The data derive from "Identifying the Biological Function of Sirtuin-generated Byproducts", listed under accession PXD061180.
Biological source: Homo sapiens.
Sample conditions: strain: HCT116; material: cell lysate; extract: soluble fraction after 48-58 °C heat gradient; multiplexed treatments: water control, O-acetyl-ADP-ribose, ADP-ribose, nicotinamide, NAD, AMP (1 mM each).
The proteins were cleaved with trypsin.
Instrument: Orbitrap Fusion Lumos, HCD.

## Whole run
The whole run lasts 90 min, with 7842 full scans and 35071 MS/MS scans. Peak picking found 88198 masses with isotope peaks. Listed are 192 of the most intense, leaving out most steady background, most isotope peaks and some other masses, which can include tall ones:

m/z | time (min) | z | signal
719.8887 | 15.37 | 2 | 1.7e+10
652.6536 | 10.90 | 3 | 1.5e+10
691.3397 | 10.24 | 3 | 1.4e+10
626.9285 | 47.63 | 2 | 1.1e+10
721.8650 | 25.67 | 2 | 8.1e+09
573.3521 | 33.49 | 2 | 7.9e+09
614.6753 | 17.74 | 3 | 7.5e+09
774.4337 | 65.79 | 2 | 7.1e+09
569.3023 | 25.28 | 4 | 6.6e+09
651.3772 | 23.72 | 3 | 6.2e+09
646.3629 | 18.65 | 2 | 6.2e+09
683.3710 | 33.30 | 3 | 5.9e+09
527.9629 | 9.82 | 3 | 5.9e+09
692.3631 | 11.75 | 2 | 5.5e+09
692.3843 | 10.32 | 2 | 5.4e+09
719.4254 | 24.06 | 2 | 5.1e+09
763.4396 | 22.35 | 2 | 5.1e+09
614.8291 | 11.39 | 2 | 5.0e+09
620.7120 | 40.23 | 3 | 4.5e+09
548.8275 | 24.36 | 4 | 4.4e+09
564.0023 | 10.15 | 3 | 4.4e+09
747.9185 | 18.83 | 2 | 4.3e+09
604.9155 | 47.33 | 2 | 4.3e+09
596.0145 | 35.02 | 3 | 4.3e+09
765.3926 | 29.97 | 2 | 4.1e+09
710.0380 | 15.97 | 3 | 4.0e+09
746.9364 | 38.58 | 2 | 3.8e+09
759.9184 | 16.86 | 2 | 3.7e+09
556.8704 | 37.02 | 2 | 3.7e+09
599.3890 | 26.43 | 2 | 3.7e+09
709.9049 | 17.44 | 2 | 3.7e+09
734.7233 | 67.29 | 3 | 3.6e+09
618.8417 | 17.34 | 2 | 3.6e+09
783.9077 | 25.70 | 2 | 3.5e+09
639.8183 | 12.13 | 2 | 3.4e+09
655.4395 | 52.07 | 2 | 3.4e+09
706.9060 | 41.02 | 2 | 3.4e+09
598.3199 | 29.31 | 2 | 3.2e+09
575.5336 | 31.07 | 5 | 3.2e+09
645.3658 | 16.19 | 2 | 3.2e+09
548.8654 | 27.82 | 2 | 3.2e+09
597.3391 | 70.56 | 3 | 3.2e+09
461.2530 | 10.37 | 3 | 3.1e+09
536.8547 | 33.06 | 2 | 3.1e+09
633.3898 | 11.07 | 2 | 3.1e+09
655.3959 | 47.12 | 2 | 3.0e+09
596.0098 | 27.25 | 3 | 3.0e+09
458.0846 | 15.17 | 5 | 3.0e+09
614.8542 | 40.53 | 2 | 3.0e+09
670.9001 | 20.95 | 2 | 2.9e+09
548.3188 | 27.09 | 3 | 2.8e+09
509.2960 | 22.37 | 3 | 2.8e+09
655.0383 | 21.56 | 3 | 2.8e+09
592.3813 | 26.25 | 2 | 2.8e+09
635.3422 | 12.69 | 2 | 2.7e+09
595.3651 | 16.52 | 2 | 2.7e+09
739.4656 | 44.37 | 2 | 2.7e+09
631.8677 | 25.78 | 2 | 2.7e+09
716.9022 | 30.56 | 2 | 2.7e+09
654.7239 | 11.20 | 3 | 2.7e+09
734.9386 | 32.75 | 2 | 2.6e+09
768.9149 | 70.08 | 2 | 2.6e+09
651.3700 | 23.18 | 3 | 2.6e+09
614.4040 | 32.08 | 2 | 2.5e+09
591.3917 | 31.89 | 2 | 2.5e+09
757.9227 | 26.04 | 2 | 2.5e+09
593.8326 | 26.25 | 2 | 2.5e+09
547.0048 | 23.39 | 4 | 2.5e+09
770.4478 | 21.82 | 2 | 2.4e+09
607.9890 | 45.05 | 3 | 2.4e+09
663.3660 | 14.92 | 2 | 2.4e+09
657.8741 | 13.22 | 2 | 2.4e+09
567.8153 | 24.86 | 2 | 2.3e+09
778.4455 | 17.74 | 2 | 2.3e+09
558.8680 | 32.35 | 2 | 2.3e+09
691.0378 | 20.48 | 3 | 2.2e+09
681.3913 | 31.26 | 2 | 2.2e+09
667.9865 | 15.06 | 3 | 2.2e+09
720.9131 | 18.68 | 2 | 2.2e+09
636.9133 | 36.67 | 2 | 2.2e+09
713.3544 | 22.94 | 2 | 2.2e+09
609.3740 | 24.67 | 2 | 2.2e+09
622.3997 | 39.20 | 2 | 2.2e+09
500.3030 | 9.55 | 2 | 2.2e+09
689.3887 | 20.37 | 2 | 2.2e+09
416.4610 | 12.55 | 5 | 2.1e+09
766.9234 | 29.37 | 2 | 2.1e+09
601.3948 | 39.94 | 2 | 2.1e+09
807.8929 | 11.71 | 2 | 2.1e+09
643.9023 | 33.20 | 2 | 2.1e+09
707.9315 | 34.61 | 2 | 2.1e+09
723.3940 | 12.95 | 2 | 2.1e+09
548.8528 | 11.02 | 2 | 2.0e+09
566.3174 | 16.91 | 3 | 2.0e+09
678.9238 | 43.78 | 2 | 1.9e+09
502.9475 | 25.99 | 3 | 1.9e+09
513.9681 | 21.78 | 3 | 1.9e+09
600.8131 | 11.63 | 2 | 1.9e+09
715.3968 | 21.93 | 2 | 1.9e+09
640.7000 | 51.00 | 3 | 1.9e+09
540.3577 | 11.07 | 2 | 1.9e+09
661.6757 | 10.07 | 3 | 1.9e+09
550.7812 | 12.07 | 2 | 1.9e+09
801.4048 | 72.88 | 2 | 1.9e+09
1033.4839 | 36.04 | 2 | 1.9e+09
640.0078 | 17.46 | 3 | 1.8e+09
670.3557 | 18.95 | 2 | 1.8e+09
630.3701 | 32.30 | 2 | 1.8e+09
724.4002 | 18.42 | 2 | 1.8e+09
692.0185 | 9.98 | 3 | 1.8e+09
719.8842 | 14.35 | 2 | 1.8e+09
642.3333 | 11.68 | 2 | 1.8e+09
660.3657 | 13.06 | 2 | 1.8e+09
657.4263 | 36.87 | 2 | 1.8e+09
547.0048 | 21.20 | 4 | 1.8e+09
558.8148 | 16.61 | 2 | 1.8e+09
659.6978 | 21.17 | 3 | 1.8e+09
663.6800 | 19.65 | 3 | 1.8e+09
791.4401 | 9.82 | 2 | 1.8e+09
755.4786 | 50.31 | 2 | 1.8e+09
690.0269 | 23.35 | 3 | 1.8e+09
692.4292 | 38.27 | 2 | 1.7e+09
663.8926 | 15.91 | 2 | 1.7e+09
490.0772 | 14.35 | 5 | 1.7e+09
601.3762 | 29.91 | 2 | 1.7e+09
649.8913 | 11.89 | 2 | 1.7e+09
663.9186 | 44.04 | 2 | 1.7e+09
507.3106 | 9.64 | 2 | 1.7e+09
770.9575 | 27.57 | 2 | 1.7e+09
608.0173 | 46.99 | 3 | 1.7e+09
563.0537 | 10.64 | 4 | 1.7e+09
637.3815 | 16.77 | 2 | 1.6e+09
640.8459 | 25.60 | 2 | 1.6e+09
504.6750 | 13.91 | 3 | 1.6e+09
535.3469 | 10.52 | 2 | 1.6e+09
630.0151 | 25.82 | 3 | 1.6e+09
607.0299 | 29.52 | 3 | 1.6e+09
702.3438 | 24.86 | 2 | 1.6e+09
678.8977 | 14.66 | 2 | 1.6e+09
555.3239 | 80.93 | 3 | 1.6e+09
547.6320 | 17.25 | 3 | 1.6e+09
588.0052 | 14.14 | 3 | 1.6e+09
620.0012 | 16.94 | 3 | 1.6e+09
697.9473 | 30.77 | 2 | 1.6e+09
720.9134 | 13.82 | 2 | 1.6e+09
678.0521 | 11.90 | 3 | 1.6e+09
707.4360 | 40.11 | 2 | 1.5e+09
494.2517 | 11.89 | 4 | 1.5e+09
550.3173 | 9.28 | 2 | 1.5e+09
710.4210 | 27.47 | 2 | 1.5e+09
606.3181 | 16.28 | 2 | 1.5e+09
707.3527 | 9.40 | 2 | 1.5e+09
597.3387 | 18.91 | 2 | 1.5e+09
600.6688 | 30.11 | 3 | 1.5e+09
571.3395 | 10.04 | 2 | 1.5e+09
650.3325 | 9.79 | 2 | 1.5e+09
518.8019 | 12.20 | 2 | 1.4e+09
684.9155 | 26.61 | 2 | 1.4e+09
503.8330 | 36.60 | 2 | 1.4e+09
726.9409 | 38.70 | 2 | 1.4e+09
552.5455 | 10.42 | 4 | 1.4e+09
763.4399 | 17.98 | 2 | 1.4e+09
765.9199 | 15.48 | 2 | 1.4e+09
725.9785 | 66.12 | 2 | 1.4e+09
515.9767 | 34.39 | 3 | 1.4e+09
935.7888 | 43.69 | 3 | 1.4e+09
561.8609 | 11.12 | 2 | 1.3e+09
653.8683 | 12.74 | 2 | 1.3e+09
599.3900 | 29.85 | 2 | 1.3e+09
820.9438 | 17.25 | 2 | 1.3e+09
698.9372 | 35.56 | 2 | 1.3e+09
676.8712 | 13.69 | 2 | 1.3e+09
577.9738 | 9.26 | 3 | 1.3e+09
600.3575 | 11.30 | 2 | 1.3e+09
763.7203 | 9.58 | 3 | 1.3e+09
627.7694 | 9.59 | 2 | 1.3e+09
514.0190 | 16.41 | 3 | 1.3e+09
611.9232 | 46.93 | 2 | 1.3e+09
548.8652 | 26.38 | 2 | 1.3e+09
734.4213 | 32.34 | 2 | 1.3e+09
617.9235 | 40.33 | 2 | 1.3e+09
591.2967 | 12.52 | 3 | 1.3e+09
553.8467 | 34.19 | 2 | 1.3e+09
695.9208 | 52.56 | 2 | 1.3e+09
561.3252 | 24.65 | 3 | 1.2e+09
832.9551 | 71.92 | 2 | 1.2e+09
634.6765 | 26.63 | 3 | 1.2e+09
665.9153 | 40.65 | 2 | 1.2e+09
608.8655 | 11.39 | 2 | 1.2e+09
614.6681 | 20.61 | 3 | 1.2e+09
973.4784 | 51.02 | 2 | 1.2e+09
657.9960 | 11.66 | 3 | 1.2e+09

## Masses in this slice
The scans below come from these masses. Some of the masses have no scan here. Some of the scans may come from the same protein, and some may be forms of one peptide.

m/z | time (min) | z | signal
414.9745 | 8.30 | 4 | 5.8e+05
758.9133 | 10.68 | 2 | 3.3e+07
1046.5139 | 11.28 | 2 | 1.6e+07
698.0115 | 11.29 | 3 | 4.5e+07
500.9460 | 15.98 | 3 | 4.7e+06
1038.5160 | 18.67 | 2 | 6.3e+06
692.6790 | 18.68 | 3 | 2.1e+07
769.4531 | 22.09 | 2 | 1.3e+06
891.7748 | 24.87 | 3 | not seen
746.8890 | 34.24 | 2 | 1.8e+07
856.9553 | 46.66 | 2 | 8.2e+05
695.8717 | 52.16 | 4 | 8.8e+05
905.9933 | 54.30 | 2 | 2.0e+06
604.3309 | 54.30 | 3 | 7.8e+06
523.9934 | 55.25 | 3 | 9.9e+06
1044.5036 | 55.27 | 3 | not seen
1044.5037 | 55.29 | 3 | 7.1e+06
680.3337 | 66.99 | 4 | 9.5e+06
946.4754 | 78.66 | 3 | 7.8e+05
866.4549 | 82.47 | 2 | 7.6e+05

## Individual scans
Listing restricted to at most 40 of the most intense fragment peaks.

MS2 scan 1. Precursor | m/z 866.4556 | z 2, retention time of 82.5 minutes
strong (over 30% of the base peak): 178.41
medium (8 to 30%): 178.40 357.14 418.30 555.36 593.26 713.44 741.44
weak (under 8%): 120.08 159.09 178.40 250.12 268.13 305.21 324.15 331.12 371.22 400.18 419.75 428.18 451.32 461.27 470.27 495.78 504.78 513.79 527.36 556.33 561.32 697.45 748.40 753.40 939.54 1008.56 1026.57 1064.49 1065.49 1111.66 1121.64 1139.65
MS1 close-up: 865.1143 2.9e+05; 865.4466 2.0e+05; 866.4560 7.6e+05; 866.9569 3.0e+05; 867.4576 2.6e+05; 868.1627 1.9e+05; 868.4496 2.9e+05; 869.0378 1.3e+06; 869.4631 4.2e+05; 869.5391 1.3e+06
What it could be:
  [+304.2071]-LHWPTSLPSGDAF (0.99)
Source protein: Ceramide transfer protein (CERT1, Q9Y5P4)
Fragment ions:
- F immonium, 120.08
- W immonium, 159.09
- tag ion, 305.21
- int HW, 324.15
- int SGDA, 331.12
- int PSGD, 357.14
- b1+, 418.30
- int PSGDA, 428.18
- b6-H2O++, 504.78
- b6++, 513.79
- a2+, 527.36
- b2+, 555.36
- b7-H2O++, 561.32
- y6+, 593.26
- a3+, 713.44
- b3+, 741.44
- b11++, 748.40
- b5+, 939.54
- b6-H2O+, 1008.56
- b6+, 1026.57
- a7+, 1111.66
- b7-H2O+, 1121.64
- b7+, 1139.65

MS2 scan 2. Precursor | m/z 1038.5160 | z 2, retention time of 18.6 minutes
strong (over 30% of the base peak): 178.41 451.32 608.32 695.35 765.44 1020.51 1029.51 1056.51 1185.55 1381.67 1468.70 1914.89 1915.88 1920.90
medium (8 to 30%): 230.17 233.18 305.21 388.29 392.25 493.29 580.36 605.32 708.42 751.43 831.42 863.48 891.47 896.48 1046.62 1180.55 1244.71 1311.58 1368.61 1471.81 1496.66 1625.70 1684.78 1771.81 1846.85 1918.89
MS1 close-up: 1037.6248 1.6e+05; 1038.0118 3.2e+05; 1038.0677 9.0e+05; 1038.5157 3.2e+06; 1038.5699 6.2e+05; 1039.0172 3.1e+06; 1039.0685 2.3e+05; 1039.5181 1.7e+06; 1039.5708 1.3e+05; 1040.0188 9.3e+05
What it could be:
  [+304.2071]-STDSPVEC[+57.0215]MGQEK[+304.2071] (0.99)
Source protein: Tissue factor (F3, P13726)
Fragment ions:
- tag ion, 305.21
- b1+, 392.25
- y1+, 451.32
- b2+, 493.29
- y2+, 580.36
- b3+, 608.32
- b4+, 695.35
- y3+, 708.42
- y4+, 765.44
- a6+, 863.48
- b6+, 891.47
- y5+, 896.48
- b7+, 1020.51
- precursor-H2O++, 1029.51
- y6+, 1056.51
- b8+, 1180.55
- y7+, 1185.55
- b9+, 1311.58
- b10+, 1368.61
- y9+, 1381.67
- y10+, 1468.70
- b11+, 1496.66
- b12+, 1625.70
- y12+, 1684.78

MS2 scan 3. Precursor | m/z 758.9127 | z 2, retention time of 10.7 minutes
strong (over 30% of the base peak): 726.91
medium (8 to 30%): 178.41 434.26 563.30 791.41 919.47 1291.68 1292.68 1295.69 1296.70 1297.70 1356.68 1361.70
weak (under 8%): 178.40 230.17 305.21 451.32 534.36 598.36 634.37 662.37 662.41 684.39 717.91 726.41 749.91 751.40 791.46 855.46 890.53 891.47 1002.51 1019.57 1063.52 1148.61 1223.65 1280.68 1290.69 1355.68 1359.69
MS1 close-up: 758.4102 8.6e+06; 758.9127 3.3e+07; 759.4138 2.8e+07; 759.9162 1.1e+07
What it could be:
  [+304.2071]-EEVEQM[+15.9949]K[+304.2071] (0.99)
Source protein: Hsp70-binding protein 1 (HSPBP1, Q9NZL4)
Fragment ions:
- tag ion, 305.21
- b1+, 434.26
- y1+, 451.32
- y2-CH4SO+, 534.36
- b2+, 563.30
- y2+, 598.36
- a3+, 634.37
- b3+, 662.37
- y3-CH4SO+, 662.41
- y3+, 726.41
- precursor-CH4SO++, 726.91
- precursor-H2O++, 749.91
- b4+, 791.41
- y4-CH4SO+, 791.46
- y4+, 855.46
- y5-CH4SO+, 890.53
- a5+, 891.47
- b5+, 919.47
- b6-CH4SO+, 1002.51
- y6-CH4SO+, 1019.57

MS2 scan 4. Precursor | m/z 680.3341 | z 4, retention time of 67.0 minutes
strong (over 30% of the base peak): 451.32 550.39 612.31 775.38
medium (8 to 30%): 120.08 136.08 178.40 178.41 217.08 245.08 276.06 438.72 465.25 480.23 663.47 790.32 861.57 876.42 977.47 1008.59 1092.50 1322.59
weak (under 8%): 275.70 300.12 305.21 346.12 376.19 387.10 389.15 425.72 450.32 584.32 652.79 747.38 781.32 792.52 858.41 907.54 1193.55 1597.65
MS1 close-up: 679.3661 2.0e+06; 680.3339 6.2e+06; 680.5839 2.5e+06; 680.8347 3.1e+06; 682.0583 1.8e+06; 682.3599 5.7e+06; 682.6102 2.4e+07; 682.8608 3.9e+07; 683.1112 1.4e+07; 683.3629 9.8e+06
What it could be:
  [+304.2071]-C[+57.0215]FYTTDTEC[+57.0215]DLTDEIVK[+304.2071] (0.99)
Source protein: Tissue factor (F3, P13726)
Fragment ions:
- F immonium, 120.08
- Y immonium, 136.08
- int TD, 217.08
- int DE, 245.08
- y2++, 275.70
- int C[+57.0215]D, 276.06
- tag ion, 305.21
- int DTE, 346.12
- int C[+57.0215]DL, 389.15
- y1+, 451.32
- b1+, 465.25
- y2+, 550.39
- a2+, 584.32
- b2+, 612.31
- y3+, 663.47
- a3+, 747.38
- b3+, 775.38
- y4+, 792.52
- b4-H2O+, 858.41
- b4+, 876.42
- y5+, 907.54
- b5+, 977.47
- y6+, 1008.59
- b6+, 1092.50
- b7+, 1193.55
- b8+, 1322.59
- b10+, 1597.65

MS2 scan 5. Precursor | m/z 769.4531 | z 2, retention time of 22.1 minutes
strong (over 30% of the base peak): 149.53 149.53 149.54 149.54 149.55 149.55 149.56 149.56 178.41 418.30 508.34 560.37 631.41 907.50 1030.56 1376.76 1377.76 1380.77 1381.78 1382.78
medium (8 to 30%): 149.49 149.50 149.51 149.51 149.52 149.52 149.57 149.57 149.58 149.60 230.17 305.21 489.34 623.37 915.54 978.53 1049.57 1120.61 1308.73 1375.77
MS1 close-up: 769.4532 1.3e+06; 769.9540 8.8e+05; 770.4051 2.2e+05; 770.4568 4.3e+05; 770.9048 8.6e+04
What it could be:
  [+304.2071]-LAAAHFDGK[+304.2071] (0.99)
Source protein: NmrA-like family domain-containing protein 1 (NMRAL1, Q9HBL8)
Fragment ions:
- tag ion, 305.21
- b1+, 418.30
- b2+, 489.34
- y2+, 508.34
- b3+, 560.37
- y3+, 623.37
- b4+, 631.41
- y5+, 907.50
- b6+, 915.54
- y6+, 978.53
- b7+, 1030.56
- y7+, 1049.57
- y8+, 1120.61

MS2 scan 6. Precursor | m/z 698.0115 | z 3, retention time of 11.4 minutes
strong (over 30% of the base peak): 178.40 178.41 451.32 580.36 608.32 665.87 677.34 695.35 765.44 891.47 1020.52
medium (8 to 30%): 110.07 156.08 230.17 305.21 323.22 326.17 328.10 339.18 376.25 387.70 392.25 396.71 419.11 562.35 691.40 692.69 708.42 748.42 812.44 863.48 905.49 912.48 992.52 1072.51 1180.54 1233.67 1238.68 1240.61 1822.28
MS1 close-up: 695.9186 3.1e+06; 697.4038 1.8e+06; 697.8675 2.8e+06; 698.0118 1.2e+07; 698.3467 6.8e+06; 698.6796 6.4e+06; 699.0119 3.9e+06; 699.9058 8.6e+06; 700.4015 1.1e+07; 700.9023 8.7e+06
Against scan 2, the neutral mass is about 16.00 Da heavier. Recurring here: that scan's b4+, b6+, b7+, b8+, y1+, y2+, y3+ and y4+. Moved by the same mass: that scan's y5+ to 912.48, y6+ to 1072.51.
What it could be:
  [+304.2071]-STDSPVEC[+57.0215]M[+15.9949]GQEK[+304.2071] (0.99)
Source protein: Tissue factor (F3, P13726)
Fragment ions:
- tag ion, 305.21
- int PVE, 326.17
- b1+, 392.25
- y1+, 451.32
- y2-H2O+, 562.35
- y2+, 580.36
- b3+, 608.32
- b4-H2O+, 677.34
- y3-NH3+, 691.40
- b4+, 695.35
- y3+, 708.42
- y4-NH3+, 748.42
- y4+, 765.44
- a6+, 863.48
- b6+, 891.47
- y5+, 912.48
- a7+, 992.52
- b7+, 1020.52
- y6+, 1072.51
- b8+, 1180.54

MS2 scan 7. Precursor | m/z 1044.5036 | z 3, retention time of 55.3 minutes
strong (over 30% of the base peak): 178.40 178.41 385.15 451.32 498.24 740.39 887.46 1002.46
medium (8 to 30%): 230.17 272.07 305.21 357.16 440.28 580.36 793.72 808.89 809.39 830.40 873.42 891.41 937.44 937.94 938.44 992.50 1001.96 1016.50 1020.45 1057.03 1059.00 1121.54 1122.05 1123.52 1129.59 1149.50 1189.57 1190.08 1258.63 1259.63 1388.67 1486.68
What it could be:
  [+304.2071]-C[+57.0215]Q[-17.0265]LLQQHEEYQEELEFC[+57.0215]EK[+304.2071] (0.10)
  [+304.2071]-C[+57.0215]QLLQ[-17.0265]QHEEYQEELEFC[+57.0215]EK[+304.2071] (0.10)
  [+304.2071]-C[+57.0215]QLLQQ[-17.0265]HEEYQEELEFC[+57.0215]EK[+304.2071] (0.10)
  something unlisted (0.70)
The doubt is over which residue is modified.
Source protein: Hsp70-binding protein 1 (HSPBP1, Q9NZL4), if the peptide is right
Fragment ions (best match):
- tag ion, 305.21
- y1+, 451.32
- y2+, 580.36
- y3+, 740.39
- b10++, 808.89
- b10++ iso1, 809.39
- y4+, 887.46
- b12++, 937.44
- b12++ iso1, 937.94
- b12++ iso2, 938.44
- b13++, 1001.96
- y5+, 1016.50
- y6+, 1129.59
- y7+, 1258.63
- y7+ iso1, 1259.63

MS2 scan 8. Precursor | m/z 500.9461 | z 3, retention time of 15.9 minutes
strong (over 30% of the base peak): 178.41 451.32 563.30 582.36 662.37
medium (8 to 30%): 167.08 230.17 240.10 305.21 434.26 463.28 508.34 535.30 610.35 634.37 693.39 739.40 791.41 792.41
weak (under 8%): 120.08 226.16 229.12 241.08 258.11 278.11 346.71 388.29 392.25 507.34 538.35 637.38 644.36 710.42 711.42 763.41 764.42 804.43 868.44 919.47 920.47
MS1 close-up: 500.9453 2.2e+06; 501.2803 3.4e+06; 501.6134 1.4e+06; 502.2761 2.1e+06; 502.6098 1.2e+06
Against scan 3, this peptide measures about 15.99 Da lighter. Recurring here: scan 3's b1+, b2+, b3+, b4+, b5+ and y1+. Moved by the same mass: that scan's y2+ to 582.36, y3+ to 710.42.
What it could be:
  [+304.2071]-EEVEQMK[+304.2071] (0.99)
Source protein: Hsp70-binding protein 1 (HSPBP1, Q9NZL4)
Fragment ions:
- y1++, 226.16
- int EV, 229.12
- int EQ-H2O, 240.10
- int EQ, 258.11
- tag ion, 305.21
- b1+, 434.26
- y1+, 451.32
- a2+, 535.30
- b2+, 563.30
- y2+, 582.36
- a3+, 634.37
- b3-H2O+, 644.36
- b3+, 662.37
- y3-NH3+, 693.39
- y3+, 710.42
- a4+, 763.41
- b4+, 791.41
- b5+, 919.47

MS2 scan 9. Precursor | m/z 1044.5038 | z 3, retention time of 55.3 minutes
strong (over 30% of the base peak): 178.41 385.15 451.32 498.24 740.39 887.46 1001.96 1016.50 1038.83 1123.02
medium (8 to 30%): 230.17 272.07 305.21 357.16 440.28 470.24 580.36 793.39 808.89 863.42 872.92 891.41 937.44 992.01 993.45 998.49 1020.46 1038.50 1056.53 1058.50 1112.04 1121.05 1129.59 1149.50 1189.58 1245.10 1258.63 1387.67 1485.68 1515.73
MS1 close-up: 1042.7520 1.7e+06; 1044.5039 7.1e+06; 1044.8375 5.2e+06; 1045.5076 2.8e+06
What it could be:
  [+304.2071]-C[+57.0215]Q[-17.0265]LLQQHEEYQEELEFC[+57.0215]EK[+304.2071] (0.25)
  [+304.2071]-C[+57.0215]QLLQ[-17.0265]QHEEYQEELEFC[+57.0215]EK[+304.2071] (0.25)
  [+304.2071]-C[+57.0215]QLLQQ[-17.0265]HEEYQEELEFC[+57.0215]EK[+304.2071] (0.25)
  something unlisted (0.25)
The doubt is over which residue is modified.
Source protein: Hsp70-binding protein 1 (HSPBP1, Q9NZL4), if the peptide is right
Fragment ions (best match):
- tag ion, 305.21
- y1+, 451.32
- y2+, 580.36
- y3+, 740.39
- b10++, 808.89
- b11++, 872.92
- y4+, 887.46
- b12++, 937.44
- b13-NH3++, 993.45
- y5-H2O+, 998.49
- b13++, 1001.96
- y5+, 1016.50
- precursor-H2O+++, 1038.50
- precursor-NH3+++, 1038.83
- b14++, 1058.50
- b15++, 1123.02
- y6+, 1129.59
- y7+, 1258.63
- y8+, 1387.67
- y9+, 1515.73

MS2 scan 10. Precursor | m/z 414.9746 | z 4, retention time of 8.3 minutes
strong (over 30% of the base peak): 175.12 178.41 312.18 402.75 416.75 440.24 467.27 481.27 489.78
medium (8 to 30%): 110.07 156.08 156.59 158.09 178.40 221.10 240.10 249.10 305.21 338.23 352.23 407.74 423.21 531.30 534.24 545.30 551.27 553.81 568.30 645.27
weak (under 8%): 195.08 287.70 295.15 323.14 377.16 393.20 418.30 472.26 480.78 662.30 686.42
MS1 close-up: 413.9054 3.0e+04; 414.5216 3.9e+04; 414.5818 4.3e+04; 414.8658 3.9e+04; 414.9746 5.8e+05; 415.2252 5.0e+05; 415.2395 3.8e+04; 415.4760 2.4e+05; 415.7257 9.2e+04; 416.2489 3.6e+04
What it could be:
  [+304.2071]-LREEEQQQHR (0.99)
Source protein: Inner nuclear membrane protein Man1 (LEMD3, Q9Y2U8)
Fragment ions:
- H immonium, 110.07
- y2++, 156.59
- y1-NH3+, 158.09
- y1+, 175.12
- b2++, 287.70
- y2-NH3+, 295.15
- tag ion, 305.21
- y2+, 312.18
- b3++, 352.23
- b4-H2O++, 407.74
- b4++, 416.75
- b1+, 418.30
- y3-NH3+, 423.21
- y3+, 440.24
- b5-H2O++, 472.26
- b5++, 481.27
- b6++, 545.30
- y4-NH3+, 551.27
- y4+, 568.30
- b3-NH3+, 686.42

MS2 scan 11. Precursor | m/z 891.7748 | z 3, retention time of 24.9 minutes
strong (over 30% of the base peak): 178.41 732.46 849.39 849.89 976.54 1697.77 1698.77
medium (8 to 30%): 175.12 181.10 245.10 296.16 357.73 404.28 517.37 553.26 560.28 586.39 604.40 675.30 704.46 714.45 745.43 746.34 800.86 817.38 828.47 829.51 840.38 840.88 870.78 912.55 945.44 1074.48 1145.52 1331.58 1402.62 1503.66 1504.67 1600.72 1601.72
What it could be:
  [+304.2071]-VLSQPM[+15.9949]PPTAGEAEQAADQQER (0.99)
Source protein: Hsp70-binding protein 1 (HSPBP1, Q9NZL4)
Fragment ions:
- y1+, 175.12
- int PM[+15.9949], 245.10
- int PPT, 296.16
- b1+, 404.28
- b2+, 517.37
- int PPTAGE, 553.26
- y4+, 560.28
- b3-H2O+, 586.39
- b3+, 604.40
- y5+, 675.30
- a4+, 704.46
- b4-H2O+, 714.45
- b4+, 732.46
- y6+, 746.34
- y15++, 800.86
- y7+, 817.38
- b5+, 829.51
- y16-H2O++, 840.38
- y16-NH3++, 840.88
- y16++, 849.39
- y16++ iso1, 849.89
- b6-CH4SO+, 912.55
- y8+, 945.44
- b6+, 976.54
- y9+, 1074.48
- y10+, 1145.52
- y12+, 1331.58
- y13+, 1402.62
- y14+, 1503.66
- y14+ iso1, 1504.67
- y15+, 1600.72
- y15+ iso1, 1601.72
- y16+, 1697.77
- y16+ iso1, 1698.77

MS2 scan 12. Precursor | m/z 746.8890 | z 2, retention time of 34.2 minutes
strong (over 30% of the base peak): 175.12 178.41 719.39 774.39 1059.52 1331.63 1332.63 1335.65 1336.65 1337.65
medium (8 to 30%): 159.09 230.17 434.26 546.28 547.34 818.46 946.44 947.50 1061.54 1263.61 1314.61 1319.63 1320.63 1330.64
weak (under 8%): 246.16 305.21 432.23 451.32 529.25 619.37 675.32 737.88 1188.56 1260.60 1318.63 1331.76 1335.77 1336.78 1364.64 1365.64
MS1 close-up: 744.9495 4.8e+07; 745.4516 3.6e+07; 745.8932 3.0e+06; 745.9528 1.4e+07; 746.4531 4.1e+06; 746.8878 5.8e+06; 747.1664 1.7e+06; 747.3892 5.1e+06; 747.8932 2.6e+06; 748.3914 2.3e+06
What it could be:
  [+304.2071]-EIGDVENWAR (0.99)
Source protein: Biogenesis of lysosome-related organelles complex 1 subunit 1 (BLOC1S1, P78537)
Fragment ions:
- W immonium, 159.09
- y1+, 175.12
- y2+, 246.16
- tag ion, 305.21
- y3+, 432.23
- b1+, 434.26
- y4-NH3+, 529.25
- y4+, 546.28
- b2+, 547.34
- y5+, 675.32
- b4+, 719.39
- precursor-H2O++, 737.88
- y6+, 774.39
- b5+, 818.46
- y8+, 946.44
- b6+, 947.50
- y9+, 1059.52
- b7+, 1061.54

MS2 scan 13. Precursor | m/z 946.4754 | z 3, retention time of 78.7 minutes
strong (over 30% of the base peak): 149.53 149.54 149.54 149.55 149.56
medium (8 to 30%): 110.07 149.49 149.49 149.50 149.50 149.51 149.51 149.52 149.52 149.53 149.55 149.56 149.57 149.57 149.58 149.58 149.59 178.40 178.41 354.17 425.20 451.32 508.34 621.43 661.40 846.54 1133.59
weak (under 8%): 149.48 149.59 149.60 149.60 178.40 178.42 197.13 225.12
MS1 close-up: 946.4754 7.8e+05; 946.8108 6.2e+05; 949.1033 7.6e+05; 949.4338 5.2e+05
What it could be: unknown

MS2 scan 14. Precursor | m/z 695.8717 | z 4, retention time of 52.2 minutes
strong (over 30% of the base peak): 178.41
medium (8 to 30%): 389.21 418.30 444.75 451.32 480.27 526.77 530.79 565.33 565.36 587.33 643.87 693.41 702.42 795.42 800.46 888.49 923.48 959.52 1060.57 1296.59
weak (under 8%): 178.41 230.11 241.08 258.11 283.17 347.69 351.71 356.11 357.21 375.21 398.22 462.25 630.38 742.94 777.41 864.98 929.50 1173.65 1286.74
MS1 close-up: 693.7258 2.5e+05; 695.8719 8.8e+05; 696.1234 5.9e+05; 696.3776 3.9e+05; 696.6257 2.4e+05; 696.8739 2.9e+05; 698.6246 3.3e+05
What it could be:
  [+304.2071]-LM[+15.9949]ETQEEDVVLLTAGEHNK[+304.2071] (0.99)
Source protein: Aspartate--tRNA ligase, mitochondrial (DARS2, Q6PI48)
Fragment ions:
- int TQ, 230.11
- int QE, 258.11
- y3++, 351.71
- b1+, 418.30
- y5++, 444.75
- y1+, 451.32
- y6++, 480.27
- y7++, 530.79
- b2+, 565.33
- y2+, 565.36
- y8++, 587.33
- b3-CH4SO+, 630.38
- y9++, 643.87
- y10++, 693.41
- y3+, 702.42
- y11++, 742.94
- b4-H2O+, 777.41
- b4+, 795.42
- y12++, 800.46
- y13++, 864.98
- y5+, 888.49
- b5+, 923.48
- y14++, 929.50
- y6+, 959.52
- y7+, 1060.57
- y8+, 1173.65
- y9+, 1286.74
- b8+, 1296.59

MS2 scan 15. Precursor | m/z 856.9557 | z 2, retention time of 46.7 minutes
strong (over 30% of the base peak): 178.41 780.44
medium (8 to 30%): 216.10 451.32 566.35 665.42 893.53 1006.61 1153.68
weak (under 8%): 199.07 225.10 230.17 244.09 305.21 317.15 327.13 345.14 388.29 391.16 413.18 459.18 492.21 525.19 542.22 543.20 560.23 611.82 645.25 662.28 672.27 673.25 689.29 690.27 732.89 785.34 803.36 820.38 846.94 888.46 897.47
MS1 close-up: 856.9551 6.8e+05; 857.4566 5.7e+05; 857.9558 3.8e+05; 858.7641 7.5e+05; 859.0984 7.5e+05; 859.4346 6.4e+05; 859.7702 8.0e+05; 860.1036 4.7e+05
What it could be:
  TNTNEFLIDVDK[+304.2071] (0.99)
Source protein: Tissue factor (F3, P13726)
Fragment ions:
- b2-NH3+, 199.07
- b2+, 216.10
- int NE, 244.09
- tag ion, 305.21
- b3+, 317.15
- int TNE-H2O, 327.13
- int TNE, 345.14
- int NEF, 391.16
- b4-H2O+, 413.18
- y1+, 451.32
- int NTNE, 459.18
- int TNEF, 492.21
- b5-H2O+, 542.22
- b5-NH3+, 543.20
- b5+, 560.23
- y2+, 566.35
- y3+, 665.42
- b6-H2O+, 689.29
- b6-NH3+, 690.27
- y4+, 780.44
- b7-NH3+, 803.36
- b7+, 820.38
- y5+, 893.53
- y6+, 1006.61
- y7+, 1153.68

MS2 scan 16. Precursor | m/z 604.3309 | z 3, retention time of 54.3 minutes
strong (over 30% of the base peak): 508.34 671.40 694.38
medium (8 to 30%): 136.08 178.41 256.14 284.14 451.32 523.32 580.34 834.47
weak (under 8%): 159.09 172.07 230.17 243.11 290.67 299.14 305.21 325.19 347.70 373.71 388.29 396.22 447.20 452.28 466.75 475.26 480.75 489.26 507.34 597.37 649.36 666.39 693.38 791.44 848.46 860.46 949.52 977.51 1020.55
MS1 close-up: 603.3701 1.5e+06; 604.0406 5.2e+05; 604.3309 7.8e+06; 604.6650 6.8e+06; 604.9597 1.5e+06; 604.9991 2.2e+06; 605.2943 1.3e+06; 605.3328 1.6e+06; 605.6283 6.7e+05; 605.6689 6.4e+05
What it could be:
  [+304.2071]-FAGNPWYYGK[+304.2071] (0.99)
Source protein: SH2/SH3 adapter protein NCK1 (NCK1, P16333)
Fragment ions:
- Y immonium, 136.08
- W immonium, 159.09
- int GN, 172.07
- int AGN, 243.11
- int PW-CO, 256.14
- int PW, 284.14
- tag ion, 305.21
- int PWY, 447.20
- y1+, 451.32
- b1+, 452.28
- y2+, 508.34
- b2+, 523.32
- b3+, 580.34
- a4+, 666.39
- y3+, 671.40
- b4+, 694.38
- b5+, 791.44
- y4+, 834.47
- a6+, 949.52
- b6+, 977.51
- y5+, 1020.55

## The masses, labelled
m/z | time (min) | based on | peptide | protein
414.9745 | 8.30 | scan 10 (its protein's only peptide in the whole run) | [+304.2071]-LREEEQQQHR | LEMD3 (rests on one peptide)
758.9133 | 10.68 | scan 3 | [+304.2071]-EEVEQM[+15.9949]K[+304.2071] | HSPBP1
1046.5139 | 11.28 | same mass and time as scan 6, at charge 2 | [+304.2071]-STDSPVEC[+57.0215]M[+15.9949]GQEK[+304.2071] | F3
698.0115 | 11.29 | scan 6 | [+304.2071]-STDSPVEC[+57.0215]M[+15.9949]GQEK[+304.2071] | F3
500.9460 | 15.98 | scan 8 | [+304.2071]-EEVEQMK[+304.2071] | HSPBP1
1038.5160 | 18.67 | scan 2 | [+304.2071]-STDSPVEC[+57.0215]MGQEK[+304.2071] | F3
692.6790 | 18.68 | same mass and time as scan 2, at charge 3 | [+304.2071]-STDSPVEC[+57.0215]MGQEK[+304.2071] | F3
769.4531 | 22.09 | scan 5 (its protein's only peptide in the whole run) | [+304.2071]-LAAAHFDGK[+304.2071] | NMRAL1 (rests on one peptide)
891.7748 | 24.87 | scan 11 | [+304.2071]-VLSQPM[+15.9949]PPTAGEAEQAADQQER | HSPBP1
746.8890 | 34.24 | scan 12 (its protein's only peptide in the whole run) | [+304.2071]-EIGDVENWAR | BLOC1S1 (rests on one peptide)
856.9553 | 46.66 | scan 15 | TNTNEFLIDVDK[+304.2071] | F3
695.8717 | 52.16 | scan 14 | [+304.2071]-LM[+15.9949]ETQEEDVVLLTAGEHNK[+304.2071] | DARS2
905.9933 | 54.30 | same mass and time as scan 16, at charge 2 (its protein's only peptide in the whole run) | [+304.2071]-FAGNPWYYGK[+304.2071] | NCK1 (rests on one peptide)
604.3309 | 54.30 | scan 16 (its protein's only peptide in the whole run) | [+304.2071]-FAGNPWYYGK[+304.2071] | NCK1 (rests on one peptide)
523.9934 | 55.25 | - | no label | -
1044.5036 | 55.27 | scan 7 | [+304.2071]-C[+57.0215]Q[-17.0265]LLQQHEEYQEELEFC[+57.0215]EK[+304.2071] (only a guess) | HSPBP1, if the peptide is right
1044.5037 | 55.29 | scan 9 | [+304.2071]-C[+57.0215]Q[-17.0265]LLQQHEEYQEELEFC[+57.0215]EK[+304.2071] (only a guess) | HSPBP1, if the peptide is right
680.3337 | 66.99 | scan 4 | [+304.2071]-C[+57.0215]FYTTDTEC[+57.0215]DLTDEIVK[+304.2071] | F3
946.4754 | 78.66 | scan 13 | no label | -
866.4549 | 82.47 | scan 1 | [+304.2071]-LHWPTSLPSGDAF | CERT1

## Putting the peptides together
- Scans 2, 4, 6 and 15: 3 peptides of Tissue factor (F3, P13726). These scans cover residues 81-97, 202-213 and 234-246 of its 295 residues.
- Scans 3, 8 and 11: 2 peptides of Hsp70-binding protein 1 (HSPBP1, Q9NZL4). These scans cover residues 88-94 and 99-120 of its 359 residues. Scans 7 and 9 may belong here too.